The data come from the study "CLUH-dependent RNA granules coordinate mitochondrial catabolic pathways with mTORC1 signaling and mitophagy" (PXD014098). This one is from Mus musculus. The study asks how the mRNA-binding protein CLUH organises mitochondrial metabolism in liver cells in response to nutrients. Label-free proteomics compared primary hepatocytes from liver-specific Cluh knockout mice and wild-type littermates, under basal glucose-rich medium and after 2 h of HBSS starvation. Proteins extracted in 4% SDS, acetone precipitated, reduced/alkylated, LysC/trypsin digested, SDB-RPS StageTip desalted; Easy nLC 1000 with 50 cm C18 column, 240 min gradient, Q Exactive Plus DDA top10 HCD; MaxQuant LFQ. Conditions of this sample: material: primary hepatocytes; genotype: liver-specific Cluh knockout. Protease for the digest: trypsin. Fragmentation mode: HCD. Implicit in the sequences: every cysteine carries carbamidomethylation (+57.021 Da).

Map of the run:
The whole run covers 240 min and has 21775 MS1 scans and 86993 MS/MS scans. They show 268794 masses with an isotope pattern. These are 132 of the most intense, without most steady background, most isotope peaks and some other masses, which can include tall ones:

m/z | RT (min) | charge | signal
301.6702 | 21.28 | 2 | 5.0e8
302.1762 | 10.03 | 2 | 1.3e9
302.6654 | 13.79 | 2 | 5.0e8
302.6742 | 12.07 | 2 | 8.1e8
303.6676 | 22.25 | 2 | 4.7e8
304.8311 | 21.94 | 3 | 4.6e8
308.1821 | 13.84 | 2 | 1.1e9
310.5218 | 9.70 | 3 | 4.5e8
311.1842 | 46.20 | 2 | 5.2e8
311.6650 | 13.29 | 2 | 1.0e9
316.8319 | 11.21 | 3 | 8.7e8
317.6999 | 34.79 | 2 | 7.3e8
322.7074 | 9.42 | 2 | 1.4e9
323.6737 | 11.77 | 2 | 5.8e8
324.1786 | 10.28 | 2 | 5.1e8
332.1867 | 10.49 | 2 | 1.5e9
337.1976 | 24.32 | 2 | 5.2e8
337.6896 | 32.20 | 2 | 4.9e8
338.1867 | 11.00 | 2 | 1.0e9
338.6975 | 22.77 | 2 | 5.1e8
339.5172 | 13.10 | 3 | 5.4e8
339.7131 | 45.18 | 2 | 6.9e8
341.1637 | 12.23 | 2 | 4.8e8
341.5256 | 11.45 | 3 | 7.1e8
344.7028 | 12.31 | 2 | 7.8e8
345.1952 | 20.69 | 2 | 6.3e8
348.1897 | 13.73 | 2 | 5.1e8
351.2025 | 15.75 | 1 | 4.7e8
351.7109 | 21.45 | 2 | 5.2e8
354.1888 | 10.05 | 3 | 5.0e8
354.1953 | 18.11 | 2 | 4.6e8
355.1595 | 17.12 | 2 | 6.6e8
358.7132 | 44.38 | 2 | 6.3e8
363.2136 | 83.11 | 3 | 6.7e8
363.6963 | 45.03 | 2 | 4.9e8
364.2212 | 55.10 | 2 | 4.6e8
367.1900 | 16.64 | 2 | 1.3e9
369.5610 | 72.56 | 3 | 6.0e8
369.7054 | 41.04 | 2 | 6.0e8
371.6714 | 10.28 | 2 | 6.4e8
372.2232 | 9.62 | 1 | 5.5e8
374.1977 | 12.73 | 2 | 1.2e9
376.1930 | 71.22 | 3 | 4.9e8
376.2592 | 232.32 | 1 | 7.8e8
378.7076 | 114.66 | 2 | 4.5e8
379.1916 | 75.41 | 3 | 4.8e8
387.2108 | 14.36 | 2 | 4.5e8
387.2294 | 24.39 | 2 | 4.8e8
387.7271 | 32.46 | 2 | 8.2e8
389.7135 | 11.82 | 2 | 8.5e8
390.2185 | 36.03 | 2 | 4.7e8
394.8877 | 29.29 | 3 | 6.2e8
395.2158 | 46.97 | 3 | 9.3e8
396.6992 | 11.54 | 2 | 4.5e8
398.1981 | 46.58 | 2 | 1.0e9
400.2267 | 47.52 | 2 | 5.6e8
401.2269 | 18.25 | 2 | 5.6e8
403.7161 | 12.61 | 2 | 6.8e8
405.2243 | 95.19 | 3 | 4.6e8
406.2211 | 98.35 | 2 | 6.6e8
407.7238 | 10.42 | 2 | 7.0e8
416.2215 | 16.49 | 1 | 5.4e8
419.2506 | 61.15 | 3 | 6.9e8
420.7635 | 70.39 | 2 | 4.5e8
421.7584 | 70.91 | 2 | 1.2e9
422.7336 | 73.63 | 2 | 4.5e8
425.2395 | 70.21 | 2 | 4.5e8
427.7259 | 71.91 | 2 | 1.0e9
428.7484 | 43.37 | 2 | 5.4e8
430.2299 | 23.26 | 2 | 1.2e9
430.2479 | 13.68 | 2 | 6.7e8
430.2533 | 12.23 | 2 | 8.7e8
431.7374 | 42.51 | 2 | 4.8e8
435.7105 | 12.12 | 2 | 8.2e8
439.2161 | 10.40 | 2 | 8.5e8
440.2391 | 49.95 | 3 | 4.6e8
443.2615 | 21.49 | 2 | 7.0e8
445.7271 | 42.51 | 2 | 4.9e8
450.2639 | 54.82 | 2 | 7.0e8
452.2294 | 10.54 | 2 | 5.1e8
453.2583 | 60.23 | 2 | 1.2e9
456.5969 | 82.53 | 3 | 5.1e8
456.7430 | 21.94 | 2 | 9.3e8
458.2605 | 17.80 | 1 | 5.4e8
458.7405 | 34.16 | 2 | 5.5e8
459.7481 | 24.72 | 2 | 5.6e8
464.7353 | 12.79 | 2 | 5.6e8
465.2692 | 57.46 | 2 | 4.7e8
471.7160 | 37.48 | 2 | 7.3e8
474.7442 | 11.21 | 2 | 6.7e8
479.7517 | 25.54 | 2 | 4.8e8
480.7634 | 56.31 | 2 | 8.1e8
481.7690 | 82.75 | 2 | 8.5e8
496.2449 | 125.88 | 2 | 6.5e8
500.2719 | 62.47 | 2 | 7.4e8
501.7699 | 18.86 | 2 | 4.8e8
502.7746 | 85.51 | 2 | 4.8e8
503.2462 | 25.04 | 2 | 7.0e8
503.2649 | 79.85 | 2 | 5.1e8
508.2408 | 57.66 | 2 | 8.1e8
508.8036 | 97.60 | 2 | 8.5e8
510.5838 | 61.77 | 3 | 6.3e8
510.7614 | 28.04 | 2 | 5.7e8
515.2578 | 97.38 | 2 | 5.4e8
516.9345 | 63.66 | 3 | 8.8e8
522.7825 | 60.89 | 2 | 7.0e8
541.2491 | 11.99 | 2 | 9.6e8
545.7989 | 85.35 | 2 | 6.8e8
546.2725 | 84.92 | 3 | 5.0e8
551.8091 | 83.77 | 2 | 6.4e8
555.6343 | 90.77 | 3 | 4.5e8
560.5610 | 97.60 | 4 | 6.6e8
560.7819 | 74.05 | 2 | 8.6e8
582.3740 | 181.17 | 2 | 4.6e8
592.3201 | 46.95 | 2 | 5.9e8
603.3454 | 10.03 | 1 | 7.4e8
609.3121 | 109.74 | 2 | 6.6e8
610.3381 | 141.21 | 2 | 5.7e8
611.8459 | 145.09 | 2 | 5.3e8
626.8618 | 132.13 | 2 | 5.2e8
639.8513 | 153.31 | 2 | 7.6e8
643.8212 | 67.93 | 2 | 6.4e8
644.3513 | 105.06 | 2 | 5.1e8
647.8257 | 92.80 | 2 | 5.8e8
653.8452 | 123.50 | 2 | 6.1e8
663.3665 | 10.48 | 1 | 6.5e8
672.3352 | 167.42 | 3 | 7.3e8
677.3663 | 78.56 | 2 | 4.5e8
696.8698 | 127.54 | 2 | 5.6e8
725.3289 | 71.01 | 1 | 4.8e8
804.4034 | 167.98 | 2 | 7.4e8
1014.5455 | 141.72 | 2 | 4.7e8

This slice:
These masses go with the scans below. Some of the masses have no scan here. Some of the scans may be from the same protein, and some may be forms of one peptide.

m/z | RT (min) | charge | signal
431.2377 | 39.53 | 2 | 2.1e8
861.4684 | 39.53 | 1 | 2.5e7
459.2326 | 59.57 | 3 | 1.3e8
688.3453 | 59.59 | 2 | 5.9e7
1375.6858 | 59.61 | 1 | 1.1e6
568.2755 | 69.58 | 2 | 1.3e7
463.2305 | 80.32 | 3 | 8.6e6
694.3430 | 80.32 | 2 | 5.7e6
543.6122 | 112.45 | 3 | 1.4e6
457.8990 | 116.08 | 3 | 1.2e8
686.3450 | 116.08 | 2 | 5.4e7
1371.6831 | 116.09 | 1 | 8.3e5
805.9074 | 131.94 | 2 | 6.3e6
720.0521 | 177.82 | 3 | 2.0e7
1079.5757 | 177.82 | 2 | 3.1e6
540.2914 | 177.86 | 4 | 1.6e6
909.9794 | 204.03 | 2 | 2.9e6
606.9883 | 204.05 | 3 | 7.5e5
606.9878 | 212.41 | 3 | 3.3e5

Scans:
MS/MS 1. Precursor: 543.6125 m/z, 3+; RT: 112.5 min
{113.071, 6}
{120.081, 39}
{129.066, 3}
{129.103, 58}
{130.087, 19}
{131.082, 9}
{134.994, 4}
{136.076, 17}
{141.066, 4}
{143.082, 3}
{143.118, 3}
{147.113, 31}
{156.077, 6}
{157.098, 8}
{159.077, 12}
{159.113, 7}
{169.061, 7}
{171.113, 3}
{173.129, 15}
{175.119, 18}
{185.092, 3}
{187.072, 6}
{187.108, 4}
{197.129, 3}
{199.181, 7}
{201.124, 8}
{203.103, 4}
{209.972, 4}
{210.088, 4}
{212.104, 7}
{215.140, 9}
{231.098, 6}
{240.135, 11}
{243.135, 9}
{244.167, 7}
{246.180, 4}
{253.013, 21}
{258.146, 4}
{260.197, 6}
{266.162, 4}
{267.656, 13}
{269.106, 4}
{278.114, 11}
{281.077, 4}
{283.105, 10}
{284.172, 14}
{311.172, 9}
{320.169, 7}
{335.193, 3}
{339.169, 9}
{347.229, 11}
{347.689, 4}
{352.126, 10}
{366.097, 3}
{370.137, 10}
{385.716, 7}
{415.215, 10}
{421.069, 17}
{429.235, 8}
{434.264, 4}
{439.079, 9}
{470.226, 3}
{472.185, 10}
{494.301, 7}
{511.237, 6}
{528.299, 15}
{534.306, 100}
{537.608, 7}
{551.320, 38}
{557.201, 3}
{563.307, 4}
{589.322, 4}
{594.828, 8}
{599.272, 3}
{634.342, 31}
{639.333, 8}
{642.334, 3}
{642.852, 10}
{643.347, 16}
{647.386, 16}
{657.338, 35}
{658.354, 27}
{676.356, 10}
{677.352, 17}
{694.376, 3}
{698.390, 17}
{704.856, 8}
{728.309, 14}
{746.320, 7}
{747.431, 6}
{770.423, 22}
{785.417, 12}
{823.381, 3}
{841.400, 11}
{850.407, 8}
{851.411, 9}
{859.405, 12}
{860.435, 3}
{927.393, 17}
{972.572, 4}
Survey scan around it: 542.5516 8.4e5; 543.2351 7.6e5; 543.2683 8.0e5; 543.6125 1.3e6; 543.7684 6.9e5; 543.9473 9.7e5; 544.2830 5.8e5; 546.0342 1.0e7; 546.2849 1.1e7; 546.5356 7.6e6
Peak labels: y1 +K 147.113, y2 +H 284.172, y3 +M 415.215, y4 +I 528.299, y5 +E 657.338, y6 +L 770.423, y6(2+) 385.716, b2 +Q(deam)K 258.146, b6 746.320, b7 +L 859.405, y1-H2O 129.103, y1-NH3 130.087, y2-H2O 266.162, y5-H2O 639.333, y5-H2O(2+) 320.169, b2-H2O 240.135, b4-H2O 470.226, b5-H2O 599.272, b6-H2O 728.309, b7-H2O 841.400, precursor-H2O(3+) 537.608, int(EIMH) 511.237
First choice: Q(deam)KTEEELLEIMHK
Probability: 98%
Source protein: Carboxylesterase 1F (Ces1f, Q91WU0)

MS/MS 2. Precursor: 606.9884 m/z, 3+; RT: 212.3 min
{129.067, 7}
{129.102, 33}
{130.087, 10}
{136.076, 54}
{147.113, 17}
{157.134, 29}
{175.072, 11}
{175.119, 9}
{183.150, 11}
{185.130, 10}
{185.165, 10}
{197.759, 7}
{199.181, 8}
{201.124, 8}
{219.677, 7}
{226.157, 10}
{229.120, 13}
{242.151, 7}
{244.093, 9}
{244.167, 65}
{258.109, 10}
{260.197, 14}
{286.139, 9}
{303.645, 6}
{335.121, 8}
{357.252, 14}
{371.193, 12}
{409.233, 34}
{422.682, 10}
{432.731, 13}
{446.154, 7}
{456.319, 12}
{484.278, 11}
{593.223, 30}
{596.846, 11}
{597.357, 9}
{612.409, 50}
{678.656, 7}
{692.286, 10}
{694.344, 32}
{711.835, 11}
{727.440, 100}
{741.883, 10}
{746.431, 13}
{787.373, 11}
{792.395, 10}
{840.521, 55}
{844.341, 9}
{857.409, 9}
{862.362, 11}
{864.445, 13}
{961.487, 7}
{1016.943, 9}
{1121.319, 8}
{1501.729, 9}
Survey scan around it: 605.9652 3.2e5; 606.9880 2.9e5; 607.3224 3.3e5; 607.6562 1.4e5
Peak labels: y1 +K 147.113, y2 +P 244.167, y3 +L 357.252, y4 +V 456.319, y6 +GV 612.409, y7 +D 727.440, y8 +L 840.521, b4 446.154, b5 +F 593.223, b6 +V 692.286, y1-H2O 129.102, y1-NH3 130.087, y2-H2O 226.157, b8-H2O 862.362, a2 175.072, int(VT) 201.124, int(LD) 229.120, int(DQ) 244.093, int(LDG) 286.139, int(DGVV) 371.193
First choice: N(deam)SDQFVTSVLDGVVLPK
Probability: 60%
Other candidates: NSDQ(deam)FVTSVLDGVVLPK (confidence 35%)
These differ only in where the modification sits.
Source protein: Carboxylesterase 1F (Ces1f, Q91WU0)

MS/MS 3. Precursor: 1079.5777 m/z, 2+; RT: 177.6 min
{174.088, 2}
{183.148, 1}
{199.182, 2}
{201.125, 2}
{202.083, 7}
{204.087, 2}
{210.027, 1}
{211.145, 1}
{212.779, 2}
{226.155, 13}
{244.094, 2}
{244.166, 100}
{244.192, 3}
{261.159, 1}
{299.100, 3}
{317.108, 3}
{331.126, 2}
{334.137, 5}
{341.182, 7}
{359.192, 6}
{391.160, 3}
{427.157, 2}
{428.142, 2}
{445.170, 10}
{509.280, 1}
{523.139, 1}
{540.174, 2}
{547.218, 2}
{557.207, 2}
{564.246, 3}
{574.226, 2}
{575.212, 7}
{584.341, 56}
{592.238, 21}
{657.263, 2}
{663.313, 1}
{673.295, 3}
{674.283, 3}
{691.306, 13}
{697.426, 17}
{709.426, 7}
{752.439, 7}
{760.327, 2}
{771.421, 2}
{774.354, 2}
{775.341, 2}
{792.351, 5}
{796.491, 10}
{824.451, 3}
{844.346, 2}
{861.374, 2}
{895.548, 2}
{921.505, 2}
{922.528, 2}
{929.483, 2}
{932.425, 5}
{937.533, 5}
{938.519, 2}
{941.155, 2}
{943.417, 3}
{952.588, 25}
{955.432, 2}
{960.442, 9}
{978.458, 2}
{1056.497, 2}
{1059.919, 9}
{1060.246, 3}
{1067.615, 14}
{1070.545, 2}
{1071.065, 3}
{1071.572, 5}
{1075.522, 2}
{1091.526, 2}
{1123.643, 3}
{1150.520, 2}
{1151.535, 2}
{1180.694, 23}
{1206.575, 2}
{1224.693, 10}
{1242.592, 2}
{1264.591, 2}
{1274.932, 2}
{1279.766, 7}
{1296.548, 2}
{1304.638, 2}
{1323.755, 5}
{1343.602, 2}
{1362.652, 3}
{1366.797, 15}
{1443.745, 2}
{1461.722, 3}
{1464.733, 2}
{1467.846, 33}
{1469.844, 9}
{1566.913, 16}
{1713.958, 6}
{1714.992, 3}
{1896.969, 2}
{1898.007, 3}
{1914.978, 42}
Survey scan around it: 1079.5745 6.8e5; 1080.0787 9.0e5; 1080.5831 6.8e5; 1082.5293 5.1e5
Peak labels: y2 +PK 244.166, y3 +D 359.192, y5 +PK 584.341, y6 +L 697.426, y7 +V 796.491, y8 +V 895.548, y9 +G 952.588, y10 +D 1067.615, y11 +L 1180.694, y12 +V 1279.766, y13 +S 1366.797, y14 +T 1467.846, y15 +V 1566.913, y16 +F 1713.958, b2 +NS 202.083, b3 +D 317.108, b4 +Q 445.170, b5 +F 592.238, b6 +V 691.306, b7 +T 792.351, b9 +SV 978.458, b10 +L 1091.526, b11 +D 1206.575, b13 +GV 1362.652, b14 +V 1461.722, b18 1914.978, y2-H2O 226.155, y3-H2O 341.182, b3-H2O 299.100, b4-H2O 427.157, b4-NH3 428.142, b5-H2O 574.226, b5-NH3 575.212, b6-H2O 673.295, b6-NH3 674.283, b7-H2O 774.354, b7-NH3 775.341, b8-H2O 861.374, b9-H2O 960.442, b18-H2O 1896.969, a2 174.088, a5 564.246, a6 663.313, precursor-NH3(2+) 1071.065, int(LP-CO) 183.148, int(VT) 201.125, int(LP) 211.145, int(DQ) 244.094, int(SDQ) 331.126, int(DQF) 391.160, precursor-NH3(2+) isotope 1071.572
First choice: NSDQFVTSVLDGVVLPKDPK
Probability: 99%
Source protein: Carboxylesterase 1F (Ces1f, Q91WU0)

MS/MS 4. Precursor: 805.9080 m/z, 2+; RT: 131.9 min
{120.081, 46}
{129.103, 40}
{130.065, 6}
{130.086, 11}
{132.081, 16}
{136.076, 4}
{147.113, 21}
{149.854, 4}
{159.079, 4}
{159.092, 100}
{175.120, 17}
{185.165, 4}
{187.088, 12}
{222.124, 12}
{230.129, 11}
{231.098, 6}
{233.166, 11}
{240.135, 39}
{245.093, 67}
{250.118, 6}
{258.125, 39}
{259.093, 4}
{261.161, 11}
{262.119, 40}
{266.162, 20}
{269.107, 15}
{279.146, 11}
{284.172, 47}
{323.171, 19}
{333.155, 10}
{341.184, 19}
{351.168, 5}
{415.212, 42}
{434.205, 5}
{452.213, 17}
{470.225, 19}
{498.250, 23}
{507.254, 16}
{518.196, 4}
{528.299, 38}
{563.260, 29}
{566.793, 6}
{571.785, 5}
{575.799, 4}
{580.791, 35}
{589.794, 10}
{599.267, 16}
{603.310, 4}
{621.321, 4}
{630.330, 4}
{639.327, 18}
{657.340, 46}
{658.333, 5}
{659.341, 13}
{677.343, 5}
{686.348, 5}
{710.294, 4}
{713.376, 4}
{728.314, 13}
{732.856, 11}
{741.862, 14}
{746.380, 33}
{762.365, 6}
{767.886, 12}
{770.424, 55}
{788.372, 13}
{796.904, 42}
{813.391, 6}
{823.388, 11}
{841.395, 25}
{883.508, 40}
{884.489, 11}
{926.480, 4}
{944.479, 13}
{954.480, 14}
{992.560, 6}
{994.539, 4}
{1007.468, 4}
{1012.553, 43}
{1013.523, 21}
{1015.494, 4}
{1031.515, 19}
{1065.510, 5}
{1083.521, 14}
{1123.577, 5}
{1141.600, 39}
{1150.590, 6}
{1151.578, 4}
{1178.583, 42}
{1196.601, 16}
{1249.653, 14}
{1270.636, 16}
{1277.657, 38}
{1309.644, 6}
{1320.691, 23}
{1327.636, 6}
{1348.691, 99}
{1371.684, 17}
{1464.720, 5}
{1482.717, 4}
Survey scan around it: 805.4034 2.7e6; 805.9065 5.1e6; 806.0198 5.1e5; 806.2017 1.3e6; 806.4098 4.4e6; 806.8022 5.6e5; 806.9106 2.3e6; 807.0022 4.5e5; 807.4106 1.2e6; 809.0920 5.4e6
Compared with scan 1, the neutral mass is about 18.01 Da lighter. Shared peaks include that scan's y1, y2, y3, y4, y5 and y6. Shifted by that mass: that scan's b2 to 240.135, b6 to 728.314, b7 to 841.395.
Peak labels: y1 +K 147.113, y2 +H 284.172, y3 +M 415.212, y4 +I 528.299, y5 +E 657.340, y6 +L 770.424, y7 +L 883.508, y8 +E 1012.553, y9 +E 1141.600, y10 +E 1270.636, y11 +T 1371.684, y11(2+) 686.348, b2 +(pyro)-QK 240.135, b3 +T 341.184, b4 +E 470.225, b5 +E 599.267, b6 +E 728.314, b7 +L 841.395, b8 +L 954.480, b9 +E 1083.521, b10 +I 1196.601, b11 +M 1327.636, b12 +H 1464.720, b12(2+) 732.856, y1-H2O 129.103, y1-NH3 130.086, y2-H2O 266.162, y5-H2O 639.327, y8-H2O 994.539, y9-H2O 1123.577, y11-H2O(2+) 677.343, b2-H2O 222.124, b3-H2O 323.171, b4-H2O 452.213, b6-H2O 710.294, b7-H2O 823.388, b9-H2O 1065.510, b11-H2O 1309.644, a8 926.480, precursor-H2O(2+) 796.904, int(TE) 231.098, int(EE) 259.093, int(MH) 269.107
First choice: (pyro)-QKTEEELLEIMHK
Probability: 99%
Source protein: Carboxylesterase 1F (Ces1f, Q91WU0)

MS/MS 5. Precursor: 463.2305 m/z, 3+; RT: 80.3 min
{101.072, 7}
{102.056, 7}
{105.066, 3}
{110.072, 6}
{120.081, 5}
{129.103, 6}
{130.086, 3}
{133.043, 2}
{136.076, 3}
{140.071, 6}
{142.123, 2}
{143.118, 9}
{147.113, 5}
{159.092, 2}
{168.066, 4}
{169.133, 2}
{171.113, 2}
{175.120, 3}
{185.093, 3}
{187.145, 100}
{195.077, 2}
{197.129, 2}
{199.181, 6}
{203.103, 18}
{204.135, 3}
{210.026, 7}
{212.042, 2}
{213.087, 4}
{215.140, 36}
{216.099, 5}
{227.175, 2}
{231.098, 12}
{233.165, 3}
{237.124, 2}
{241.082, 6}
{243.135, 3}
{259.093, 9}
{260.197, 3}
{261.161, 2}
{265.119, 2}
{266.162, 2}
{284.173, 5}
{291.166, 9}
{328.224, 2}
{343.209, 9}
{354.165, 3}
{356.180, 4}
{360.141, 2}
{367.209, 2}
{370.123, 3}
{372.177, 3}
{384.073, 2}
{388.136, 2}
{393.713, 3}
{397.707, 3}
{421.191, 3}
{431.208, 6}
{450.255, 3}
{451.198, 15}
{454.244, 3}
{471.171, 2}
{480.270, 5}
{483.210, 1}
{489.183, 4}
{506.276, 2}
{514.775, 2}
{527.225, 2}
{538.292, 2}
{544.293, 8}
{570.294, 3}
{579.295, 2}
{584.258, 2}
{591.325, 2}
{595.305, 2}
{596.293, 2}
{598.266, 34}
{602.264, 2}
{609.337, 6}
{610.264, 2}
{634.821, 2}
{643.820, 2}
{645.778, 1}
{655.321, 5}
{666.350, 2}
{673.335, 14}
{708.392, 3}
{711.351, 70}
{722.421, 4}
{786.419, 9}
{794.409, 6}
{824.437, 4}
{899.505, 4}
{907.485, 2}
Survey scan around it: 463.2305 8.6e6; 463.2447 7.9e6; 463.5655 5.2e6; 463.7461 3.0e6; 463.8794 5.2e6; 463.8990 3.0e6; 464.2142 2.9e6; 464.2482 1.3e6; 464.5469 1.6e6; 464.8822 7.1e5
Peak labels: y1 +K 147.113, y2 +H 284.173, y3 +M(ox) 431.208, y4 +I 544.293, y5 +E 673.335, y6 +L 786.419, y6(2+) 393.713, y7 +L 899.505, y7(2+) 450.255, y8(2+) +E 514.775, y9(2+) +E 579.295, y10(2+) +E 643.820, b2 +TE 231.098, b3 +E 360.141, b4 +E 489.183, b5 +L 602.264, y1-H2O 129.103, y1-NH3 130.086, y2-H2O 266.162, y3-CH4SO 367.209, y5-CH4SO 609.337, y5-H2O 655.321, y6-CH4SO 722.421, y9-H2O(2+) 570.294, b2-H2O 213.087, b4-H2O 471.171, b5-H2O 584.258, a2 203.103, int(EEL-H2O) 354.165, int(EEE-H2O) 370.123, int(EEL) 372.177, int(EEE) 388.136, imm. E 102.056, imm. H 110.072
First choice: TEEELLEIM(ox)HK
Probability: 99%
Source protein: Carboxylesterase 1F (Ces1f, Q91WU0)

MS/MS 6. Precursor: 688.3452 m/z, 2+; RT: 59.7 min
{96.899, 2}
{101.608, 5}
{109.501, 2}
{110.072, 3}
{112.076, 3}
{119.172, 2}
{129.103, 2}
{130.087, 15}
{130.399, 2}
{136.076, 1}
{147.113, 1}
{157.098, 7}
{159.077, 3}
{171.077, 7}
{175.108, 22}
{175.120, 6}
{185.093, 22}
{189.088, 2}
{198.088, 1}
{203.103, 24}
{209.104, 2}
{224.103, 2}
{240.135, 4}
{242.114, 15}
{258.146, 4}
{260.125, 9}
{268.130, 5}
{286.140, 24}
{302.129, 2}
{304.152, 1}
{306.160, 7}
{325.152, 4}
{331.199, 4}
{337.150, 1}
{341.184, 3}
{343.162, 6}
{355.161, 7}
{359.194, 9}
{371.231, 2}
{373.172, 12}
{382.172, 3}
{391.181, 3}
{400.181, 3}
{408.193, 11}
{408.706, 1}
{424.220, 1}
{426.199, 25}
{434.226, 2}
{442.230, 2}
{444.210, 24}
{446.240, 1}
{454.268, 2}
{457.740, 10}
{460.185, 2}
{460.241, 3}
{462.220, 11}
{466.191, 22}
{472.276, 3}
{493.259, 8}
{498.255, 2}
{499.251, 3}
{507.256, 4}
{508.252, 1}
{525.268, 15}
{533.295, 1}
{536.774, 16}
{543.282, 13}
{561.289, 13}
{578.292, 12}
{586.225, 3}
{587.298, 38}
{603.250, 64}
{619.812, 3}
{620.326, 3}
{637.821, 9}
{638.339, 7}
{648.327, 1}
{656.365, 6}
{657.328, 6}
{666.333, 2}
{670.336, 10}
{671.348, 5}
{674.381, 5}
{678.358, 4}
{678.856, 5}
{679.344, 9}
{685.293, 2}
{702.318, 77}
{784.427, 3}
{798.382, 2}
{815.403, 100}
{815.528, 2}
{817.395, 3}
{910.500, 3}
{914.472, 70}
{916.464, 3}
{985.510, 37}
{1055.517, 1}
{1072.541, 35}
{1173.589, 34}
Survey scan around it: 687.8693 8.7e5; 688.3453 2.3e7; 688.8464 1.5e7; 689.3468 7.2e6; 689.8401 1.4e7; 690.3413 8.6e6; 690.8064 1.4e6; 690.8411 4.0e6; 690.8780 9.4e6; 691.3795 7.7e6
Peak labels: y1 +R 175.120, y2 +M 306.160, y3 +C 466.191, y4 +H 603.250, y5 +V 702.318, y6 +I 815.403, y7 +V 914.472, y7(2+) 457.740, y8 +A 985.510, y8(2+) 493.259, y9 +S 1072.541, y9(2+) 536.774, y10 +T 1173.589, y10(2+) 587.298, y11(2+) +T 637.821, b2 +TT 203.103, b3 +T 304.152, b4 +S 391.181, b5 +A 462.220, b6 +V 561.289, b9 +IVH 910.500, y4-NH3 586.225, y5-NH3 685.293, y6-NH3 798.382, y9-NH3 1055.517, y10-H2O(2+) 578.292, b2-H2O 185.093, b3-H2O 286.140, b4-H2O 373.172, b5-H2O 444.210, b6-H2O 543.282, b7-H2O 656.365, a2 175.108, a5 434.226, a6 533.295, precursor-H2O(2+) 679.344, int(SA) 159.077, int(TS-H2O) 171.077, int(TS) 189.088, int(SAV-H2O) 240.135, int(TSA-H2O) 242.114, int(SAV) 258.146, int(TSA) 260.125, int(TSAV) 359.194, int(SAVI) 371.231, imm. H 110.072
First choice: TTTSAVIVHCMR
Probability: 99%
Source protein: Carboxylesterase 1F (Ces1f, Q91WU0)

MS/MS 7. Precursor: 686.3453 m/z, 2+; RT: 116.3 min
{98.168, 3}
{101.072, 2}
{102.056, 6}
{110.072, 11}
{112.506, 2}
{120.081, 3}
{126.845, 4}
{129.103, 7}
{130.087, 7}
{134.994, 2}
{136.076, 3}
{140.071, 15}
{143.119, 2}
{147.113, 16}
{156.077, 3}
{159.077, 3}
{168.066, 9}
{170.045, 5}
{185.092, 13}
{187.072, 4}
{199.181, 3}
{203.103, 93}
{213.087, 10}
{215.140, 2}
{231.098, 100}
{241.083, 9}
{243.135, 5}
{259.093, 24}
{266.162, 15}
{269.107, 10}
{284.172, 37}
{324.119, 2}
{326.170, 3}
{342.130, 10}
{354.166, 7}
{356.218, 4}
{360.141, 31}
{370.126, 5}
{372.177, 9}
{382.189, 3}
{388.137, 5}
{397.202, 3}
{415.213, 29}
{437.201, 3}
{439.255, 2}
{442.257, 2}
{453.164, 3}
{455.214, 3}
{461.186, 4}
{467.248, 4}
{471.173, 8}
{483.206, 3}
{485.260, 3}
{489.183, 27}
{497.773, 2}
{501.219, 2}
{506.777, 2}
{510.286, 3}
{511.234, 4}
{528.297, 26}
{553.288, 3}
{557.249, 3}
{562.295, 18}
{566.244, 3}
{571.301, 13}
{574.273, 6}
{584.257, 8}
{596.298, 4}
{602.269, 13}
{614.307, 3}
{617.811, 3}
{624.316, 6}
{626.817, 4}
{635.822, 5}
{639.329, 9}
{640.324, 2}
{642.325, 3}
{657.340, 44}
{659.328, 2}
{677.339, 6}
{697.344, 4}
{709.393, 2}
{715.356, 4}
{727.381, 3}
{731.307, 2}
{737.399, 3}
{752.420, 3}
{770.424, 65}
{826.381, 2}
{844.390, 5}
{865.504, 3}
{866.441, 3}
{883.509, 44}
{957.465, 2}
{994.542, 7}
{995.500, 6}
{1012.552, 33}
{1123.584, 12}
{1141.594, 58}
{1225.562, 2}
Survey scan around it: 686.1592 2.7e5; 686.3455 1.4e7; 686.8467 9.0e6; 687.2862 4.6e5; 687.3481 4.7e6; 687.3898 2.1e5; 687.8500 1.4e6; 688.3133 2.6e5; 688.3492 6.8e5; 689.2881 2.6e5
Compared with scan 5, the neutral mass is about 15.99 Da lighter. Shared peaks include that scan's b2, b3, b4, b5, y1 and y2. Shifted by that mass: that scan's y3 to 415.213, y4 to 528.297, y5 to 657.340, y6 to 770.424, y7 to 883.509.
Peak labels: y1 +K 147.113, y2 +H 284.172, y3 +M 415.213, y4 +I 528.297, y5 +E 657.340, y6 +L 770.424, y7 +L 883.509, y7(2+) 442.257, y8 +E 1012.552, y8(2+) 506.777, y9 +E 1141.594, y9(2+) 571.301, y10(2+) +E 635.822, b2 +TE 231.098, b3 +E 360.141, b4 +E 489.183, b5 +L 602.269, b6 +L 715.356, b7 +E 844.390, y1-H2O 129.103, y1-NH3 130.087, y2-H2O 266.162, y3-H2O 397.202, y4-H2O 510.286, y5-H2O 639.329, y6-H2O 752.420, y7-H2O 865.504, y8-H2O 994.542, y8-H2O(2+) 497.773, y9-H2O 1123.584, y9-H2O(2+) 562.295, y10-H2O(2+) 626.817, b2-H2O 213.087, b3-H2O 342.130, b4-H2O 471.173, b5-H2O 584.257, b6-H2O 697.344, b7-H2O 826.381, a2 203.103, a4 461.186, a5 574.273, precursor-H2O(2+) 677.339, int(EL-CO) 215.140, int(EE-H2O) 241.083, int(EL) 243.135, int(EE) 259.093, int(MH) 269.107, int(EEL-H2O) 354.166, int(ELL) 356.218, int(EEE-H2O) 370.126, int(EEL) 372.177, int(IMH) 382.189, int(EEE) 388.137, int(EELL) 485.260, int(EEEL) 501.219, int(EIMH) 511.234, imm. E 102.056, imm. H 110.072
First choice: TEEELLEIMHK
Probability: 99%
Source protein: Carboxylesterase 1F (Ces1f, Q91WU0)

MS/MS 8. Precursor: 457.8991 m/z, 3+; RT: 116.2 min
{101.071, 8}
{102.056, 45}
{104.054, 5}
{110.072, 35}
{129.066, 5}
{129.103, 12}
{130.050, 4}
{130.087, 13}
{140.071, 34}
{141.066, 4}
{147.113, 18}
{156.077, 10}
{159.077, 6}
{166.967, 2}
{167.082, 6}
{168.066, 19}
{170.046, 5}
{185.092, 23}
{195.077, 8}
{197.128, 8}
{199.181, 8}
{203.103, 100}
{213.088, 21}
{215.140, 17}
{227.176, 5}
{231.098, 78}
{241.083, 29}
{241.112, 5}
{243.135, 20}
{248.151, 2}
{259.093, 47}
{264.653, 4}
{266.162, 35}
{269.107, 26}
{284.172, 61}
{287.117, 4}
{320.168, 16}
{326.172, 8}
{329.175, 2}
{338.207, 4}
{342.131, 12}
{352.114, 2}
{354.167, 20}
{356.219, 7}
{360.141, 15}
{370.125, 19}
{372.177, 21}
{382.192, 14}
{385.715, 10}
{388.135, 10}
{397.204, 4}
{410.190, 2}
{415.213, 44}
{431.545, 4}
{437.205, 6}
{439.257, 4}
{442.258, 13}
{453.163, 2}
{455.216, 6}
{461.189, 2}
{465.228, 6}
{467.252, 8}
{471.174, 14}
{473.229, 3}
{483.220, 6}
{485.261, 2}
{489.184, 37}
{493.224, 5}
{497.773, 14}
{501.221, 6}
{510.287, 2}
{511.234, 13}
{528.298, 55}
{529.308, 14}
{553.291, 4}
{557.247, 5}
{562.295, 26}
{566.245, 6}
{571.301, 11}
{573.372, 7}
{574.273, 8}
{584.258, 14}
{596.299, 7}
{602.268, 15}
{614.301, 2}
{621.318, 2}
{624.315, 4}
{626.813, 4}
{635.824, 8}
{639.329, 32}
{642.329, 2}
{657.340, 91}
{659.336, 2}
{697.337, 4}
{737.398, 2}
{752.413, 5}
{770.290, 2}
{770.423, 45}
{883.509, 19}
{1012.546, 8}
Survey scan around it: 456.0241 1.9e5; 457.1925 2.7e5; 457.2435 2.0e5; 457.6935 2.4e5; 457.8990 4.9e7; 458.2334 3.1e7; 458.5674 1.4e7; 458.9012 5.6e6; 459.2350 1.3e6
The same neutral mass as scan 7, in a different charge state and at about the same time. The peaks in common include scan 7's y4, y5, y6, y7, y7(2+), y8, y9(2+) and y10(2+).
Peak labels: y1 +K 147.113, y2 +H 284.172, y3 +M 415.213, y4 +I 528.298, y4(2+) 264.653, y5 +E 657.340, y5(2+) 329.175, y6 +L 770.423, y6(2+) 385.715, y7 +L 883.509, y7(2+) 442.258, y8 +E 1012.546, y9(2+) +E 571.301, y10(2+) +E 635.824, b2 +TE 231.098, b3 +E 360.141, b4 +E 489.184, b5 +L 602.268, y1-H2O 129.103, y1-NH3 130.087, y2-H2O 266.162, y3-H2O 397.204, y4-H2O 510.287, y5-H2O 639.329, y5-H2O(2+) 320.168, y6-H2O 752.413, y8-H2O(2+) 497.773, y9-H2O(2+) 562.295, y10-H2O(2+) 626.813, b2-H2O 213.088, b3-H2O 342.131, b4-H2O 471.174, b5-H2O 584.258, b6-H2O 697.337, a2 203.103, a4 461.189, a5 574.273, int(LL-CO) 199.181, int(EL-CO) 215.140, int(LL) 227.176, int(EE-H2O) 241.083, int(MH-CO) 241.112, int(EL) 243.135, int(EE) 259.093, int(MH) 269.107, int(ELL-H2O) 338.207, int(EEL-H2O) 354.167, int(ELL) 356.219, int(EEE-H2O) 370.125, int(EEL) 372.177, int(IMH) 382.192, int(EEE) 388.135, int(EELL) 485.261, int(EEEL) 501.221, int(EIMH) 511.234, imm. E 102.056, imm. M 104.054, imm. H 110.072
First choice: TEEELLEIMHK
Probability: 99%
Source protein: Carboxylesterase 1F (Ces1f, Q91WU0)

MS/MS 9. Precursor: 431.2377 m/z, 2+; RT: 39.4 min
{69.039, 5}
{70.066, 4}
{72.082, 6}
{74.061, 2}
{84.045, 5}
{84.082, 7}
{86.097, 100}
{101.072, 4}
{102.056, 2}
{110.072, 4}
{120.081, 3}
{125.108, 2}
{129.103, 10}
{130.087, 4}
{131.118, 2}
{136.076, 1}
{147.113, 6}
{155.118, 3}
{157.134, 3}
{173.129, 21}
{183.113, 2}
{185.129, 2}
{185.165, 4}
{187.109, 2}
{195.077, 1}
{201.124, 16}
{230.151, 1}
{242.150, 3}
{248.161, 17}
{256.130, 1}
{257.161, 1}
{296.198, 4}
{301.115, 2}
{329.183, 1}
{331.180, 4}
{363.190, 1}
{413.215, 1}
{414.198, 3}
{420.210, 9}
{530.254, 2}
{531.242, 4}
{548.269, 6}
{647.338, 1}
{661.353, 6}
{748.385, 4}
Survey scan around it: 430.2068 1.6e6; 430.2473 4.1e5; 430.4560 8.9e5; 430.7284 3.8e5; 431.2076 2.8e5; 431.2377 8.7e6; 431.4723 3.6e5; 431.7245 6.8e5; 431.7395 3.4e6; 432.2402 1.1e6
Peak labels: y1 +K 147.113, y2 +T 248.161, y3 +D 363.190, y4 +G 420.210, y5 +Q 548.269, y6 +L 661.353, y6(2+) 331.180, y7 +S 748.385, b2 +LS 201.124, y1-H2O 129.103, y1-NH3 130.087, y2-H2O 230.151, y5-H2O 530.254, y5-NH3 531.242, b2-H2O 183.113, b3-H2O 296.198, a2 173.129, int(LQ) 242.150, int(QGD) 301.115, int(SLQ) 329.183, int(LQGD) 414.198, imm. T 74.061, imm. Q-NH3 84.045, imm. K-NH3 84.082, imm. L/I 86.097, imm. Q 101.072
First choice: LSLQGDTK
Probability: 99%
Source protein: Carboxylesterase 1F (Ces1f, Q91WU0)

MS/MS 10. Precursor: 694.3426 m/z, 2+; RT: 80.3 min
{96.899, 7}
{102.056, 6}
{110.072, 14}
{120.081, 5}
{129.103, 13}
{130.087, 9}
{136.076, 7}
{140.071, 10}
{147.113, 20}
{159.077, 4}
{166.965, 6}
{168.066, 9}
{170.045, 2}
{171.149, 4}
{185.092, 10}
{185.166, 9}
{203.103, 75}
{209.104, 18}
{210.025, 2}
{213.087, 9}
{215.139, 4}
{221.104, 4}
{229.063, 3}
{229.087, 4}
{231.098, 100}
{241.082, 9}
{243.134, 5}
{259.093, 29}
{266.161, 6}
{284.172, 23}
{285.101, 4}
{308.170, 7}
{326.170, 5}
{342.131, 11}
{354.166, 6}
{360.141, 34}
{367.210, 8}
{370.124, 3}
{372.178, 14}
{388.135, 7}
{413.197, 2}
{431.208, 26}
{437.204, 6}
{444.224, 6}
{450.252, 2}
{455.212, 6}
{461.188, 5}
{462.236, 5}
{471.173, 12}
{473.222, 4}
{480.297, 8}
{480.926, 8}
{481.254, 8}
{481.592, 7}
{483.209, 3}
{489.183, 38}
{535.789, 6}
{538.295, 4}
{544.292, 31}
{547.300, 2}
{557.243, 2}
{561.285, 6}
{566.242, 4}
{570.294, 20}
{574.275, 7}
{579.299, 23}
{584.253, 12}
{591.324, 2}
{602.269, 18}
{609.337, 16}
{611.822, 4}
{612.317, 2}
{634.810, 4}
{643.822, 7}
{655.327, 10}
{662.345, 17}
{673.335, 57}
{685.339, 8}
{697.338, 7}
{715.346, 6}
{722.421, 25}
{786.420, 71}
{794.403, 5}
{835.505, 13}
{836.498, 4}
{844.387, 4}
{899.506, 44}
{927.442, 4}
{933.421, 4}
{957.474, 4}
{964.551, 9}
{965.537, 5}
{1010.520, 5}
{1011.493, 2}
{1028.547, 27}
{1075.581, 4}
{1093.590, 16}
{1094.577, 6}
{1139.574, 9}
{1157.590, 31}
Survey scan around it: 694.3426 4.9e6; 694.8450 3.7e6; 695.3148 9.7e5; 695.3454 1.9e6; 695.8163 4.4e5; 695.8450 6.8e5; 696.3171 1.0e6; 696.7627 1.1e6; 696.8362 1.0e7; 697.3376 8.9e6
Same neutral mass as scan 5, at another charge and at about the same time. The peaks in common include that scan's y3, y4, y5, y6, y7, y7(2+), y9(2+) and y10(2+).
Peak labels: y1 +K 147.113, y2 +H 284.172, y3 +M(ox) 431.208, y4 +I 544.292, y5 +E 673.335, y6 +L 786.420, y7 +L 899.506, y7(2+) 450.252, y8 +E 1028.547, y9 +E 1157.590, y9(2+) 579.299, y10(2+) +E 643.822, b2 +TE 231.098, b3 +E 360.141, b4 +E 489.183, b5 +L 602.269, b6 +L 715.346, b7 +E 844.387, b8 +I 957.474, y1-H2O 129.103, y1-NH3 130.087, y2-H2O 266.161, y3-CH4SO 367.210, y3-H2O 413.197, y4-CH4SO 480.297, y5-CH4SO 609.337, y5-H2O 655.327, y6-CH4SO 722.421, y7-CH4SO 835.505, y8-CH4SO 964.551, y9-CH4SO 1093.590, y9-H2O 1139.574, y9-CH4SO(2+) 547.300, y9-H2O(2+) 570.294, y10-CH4SO(2+) 611.822, y10-H2O(2+) 634.810, b2-H2O 213.087, b3-H2O 342.131, b4-H2O 471.173, b5-H2O 584.253, b6-H2O 697.338, a2 203.103, a4 461.188, a5 574.275, precursor-CH4SO(2+) 662.345, precursor-H2O(2+) 685.339, int(EL-CO) 215.139, int(EE-H2O) 241.082, int(EL) 243.134, int(EE) 259.093, int(M(ox)H) 285.101, int(EEL-H2O) 354.166, int(EEE-H2O) 370.124, int(EEL) 372.178, int(EEE) 388.135, imm. E 102.056, imm. H 110.072
First choice: TEEELLEIM(ox)HK
Probability: 99%
Source protein: Carboxylesterase 1F (Ces1f, Q91WU0)

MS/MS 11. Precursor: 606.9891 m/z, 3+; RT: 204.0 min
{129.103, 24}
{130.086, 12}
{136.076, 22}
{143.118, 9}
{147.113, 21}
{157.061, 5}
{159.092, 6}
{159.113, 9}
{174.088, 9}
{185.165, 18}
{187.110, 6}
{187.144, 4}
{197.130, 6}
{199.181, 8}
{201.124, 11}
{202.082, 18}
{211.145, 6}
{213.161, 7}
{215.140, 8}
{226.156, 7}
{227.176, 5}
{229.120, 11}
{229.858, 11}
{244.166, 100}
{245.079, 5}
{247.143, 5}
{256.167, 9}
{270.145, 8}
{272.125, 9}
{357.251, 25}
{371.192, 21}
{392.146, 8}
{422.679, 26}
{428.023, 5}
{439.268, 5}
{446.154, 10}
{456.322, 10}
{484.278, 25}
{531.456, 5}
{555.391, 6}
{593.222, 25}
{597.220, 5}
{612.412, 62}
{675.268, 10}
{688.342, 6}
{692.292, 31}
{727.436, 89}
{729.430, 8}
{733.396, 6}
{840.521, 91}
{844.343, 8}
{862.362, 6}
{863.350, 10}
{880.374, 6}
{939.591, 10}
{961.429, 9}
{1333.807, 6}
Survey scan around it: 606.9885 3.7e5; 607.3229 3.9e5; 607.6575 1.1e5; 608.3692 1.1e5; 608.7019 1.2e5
Peak labels: y1 +K 147.113, y2 +P 244.166, y3 +L 357.251, y4 +V 456.322, y5 +V 555.391, y6 +G 612.412, y7 +D 727.436, y8 +L 840.521, y9 +V 939.591, b2 +NS 202.082, b4 +DQ(deam) 446.154, b5 +F 593.222, b6 +V 692.292, b8 +TS 880.374, y1-H2O 129.103, y1-NH3 130.086, y2-H2O 226.156, b6-NH3 675.268, b8-H2O 862.362, b8-NH3 863.350, b9-H2O 961.429, a2 174.088, int(SV-CO) 159.113, int(VL-CO) 185.165, int(SV) 187.110, int(VT) 201.124, int(LP) 211.145, int(VL) 213.161, int(LD) 229.120, int(DQ(deam)) 245.079, int(FV) 247.143, int(GVV) 256.167, int(DGV) 272.125, int(DGVV) 371.192, int(DQ(deam)F) 392.146
First choice: NSDQ(deam)FVTSVLDGVVLPK
Probability: 90%
Source protein: Carboxylesterase 1F (Ces1f, Q91WU0)

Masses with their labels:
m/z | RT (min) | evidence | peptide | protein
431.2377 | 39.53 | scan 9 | LSLQGDTK | Ces1f
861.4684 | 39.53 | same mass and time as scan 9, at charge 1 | LSLQGDTK | Ces1f
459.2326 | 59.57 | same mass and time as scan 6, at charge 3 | TTTSAVIVHCMR | Ces1f
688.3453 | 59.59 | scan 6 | TTTSAVIVHCMR | Ces1f
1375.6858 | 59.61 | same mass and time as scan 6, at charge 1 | TTTSAVIVHCMR | Ces1f
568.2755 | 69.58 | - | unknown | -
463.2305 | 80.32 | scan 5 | TEEELLEIM(ox)HK | Ces1f
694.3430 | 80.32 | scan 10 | TEEELLEIM(ox)HK | Ces1f
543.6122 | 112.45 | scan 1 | Q(deam)KTEEELLEIMHK | Ces1f
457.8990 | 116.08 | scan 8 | TEEELLEIMHK | Ces1f
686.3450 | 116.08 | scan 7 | TEEELLEIMHK | Ces1f
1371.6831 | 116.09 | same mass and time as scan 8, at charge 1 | TEEELLEIMHK | Ces1f
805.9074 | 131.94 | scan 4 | (pyro)-QKTEEELLEIMHK | Ces1f
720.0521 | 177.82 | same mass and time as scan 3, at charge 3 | NSDQFVTSVLDGVVLPKDPK | Ces1f
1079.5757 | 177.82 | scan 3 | NSDQFVTSVLDGVVLPKDPK | Ces1f
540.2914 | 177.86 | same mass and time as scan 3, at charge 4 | NSDQFVTSVLDGVVLPKDPK | Ces1f
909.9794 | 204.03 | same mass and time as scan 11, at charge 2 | NSDQ(deam)FVTSVLDGVVLPK | Ces1f
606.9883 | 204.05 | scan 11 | NSDQ(deam)FVTSVLDGVVLPK | Ces1f
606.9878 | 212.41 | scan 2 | N(deam)SDQFVTSVLDGVVLPK (site uncertain) | Ces1f

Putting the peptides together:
- Scans 1, 2, 3, 4, 5, 6, 7, 8, 9, 10 and 11: 6 peptides of Carboxylesterase 1F (Ces1f, Q91WU0). These scans cover residues 275-299 and 305-332 of its 561 residues.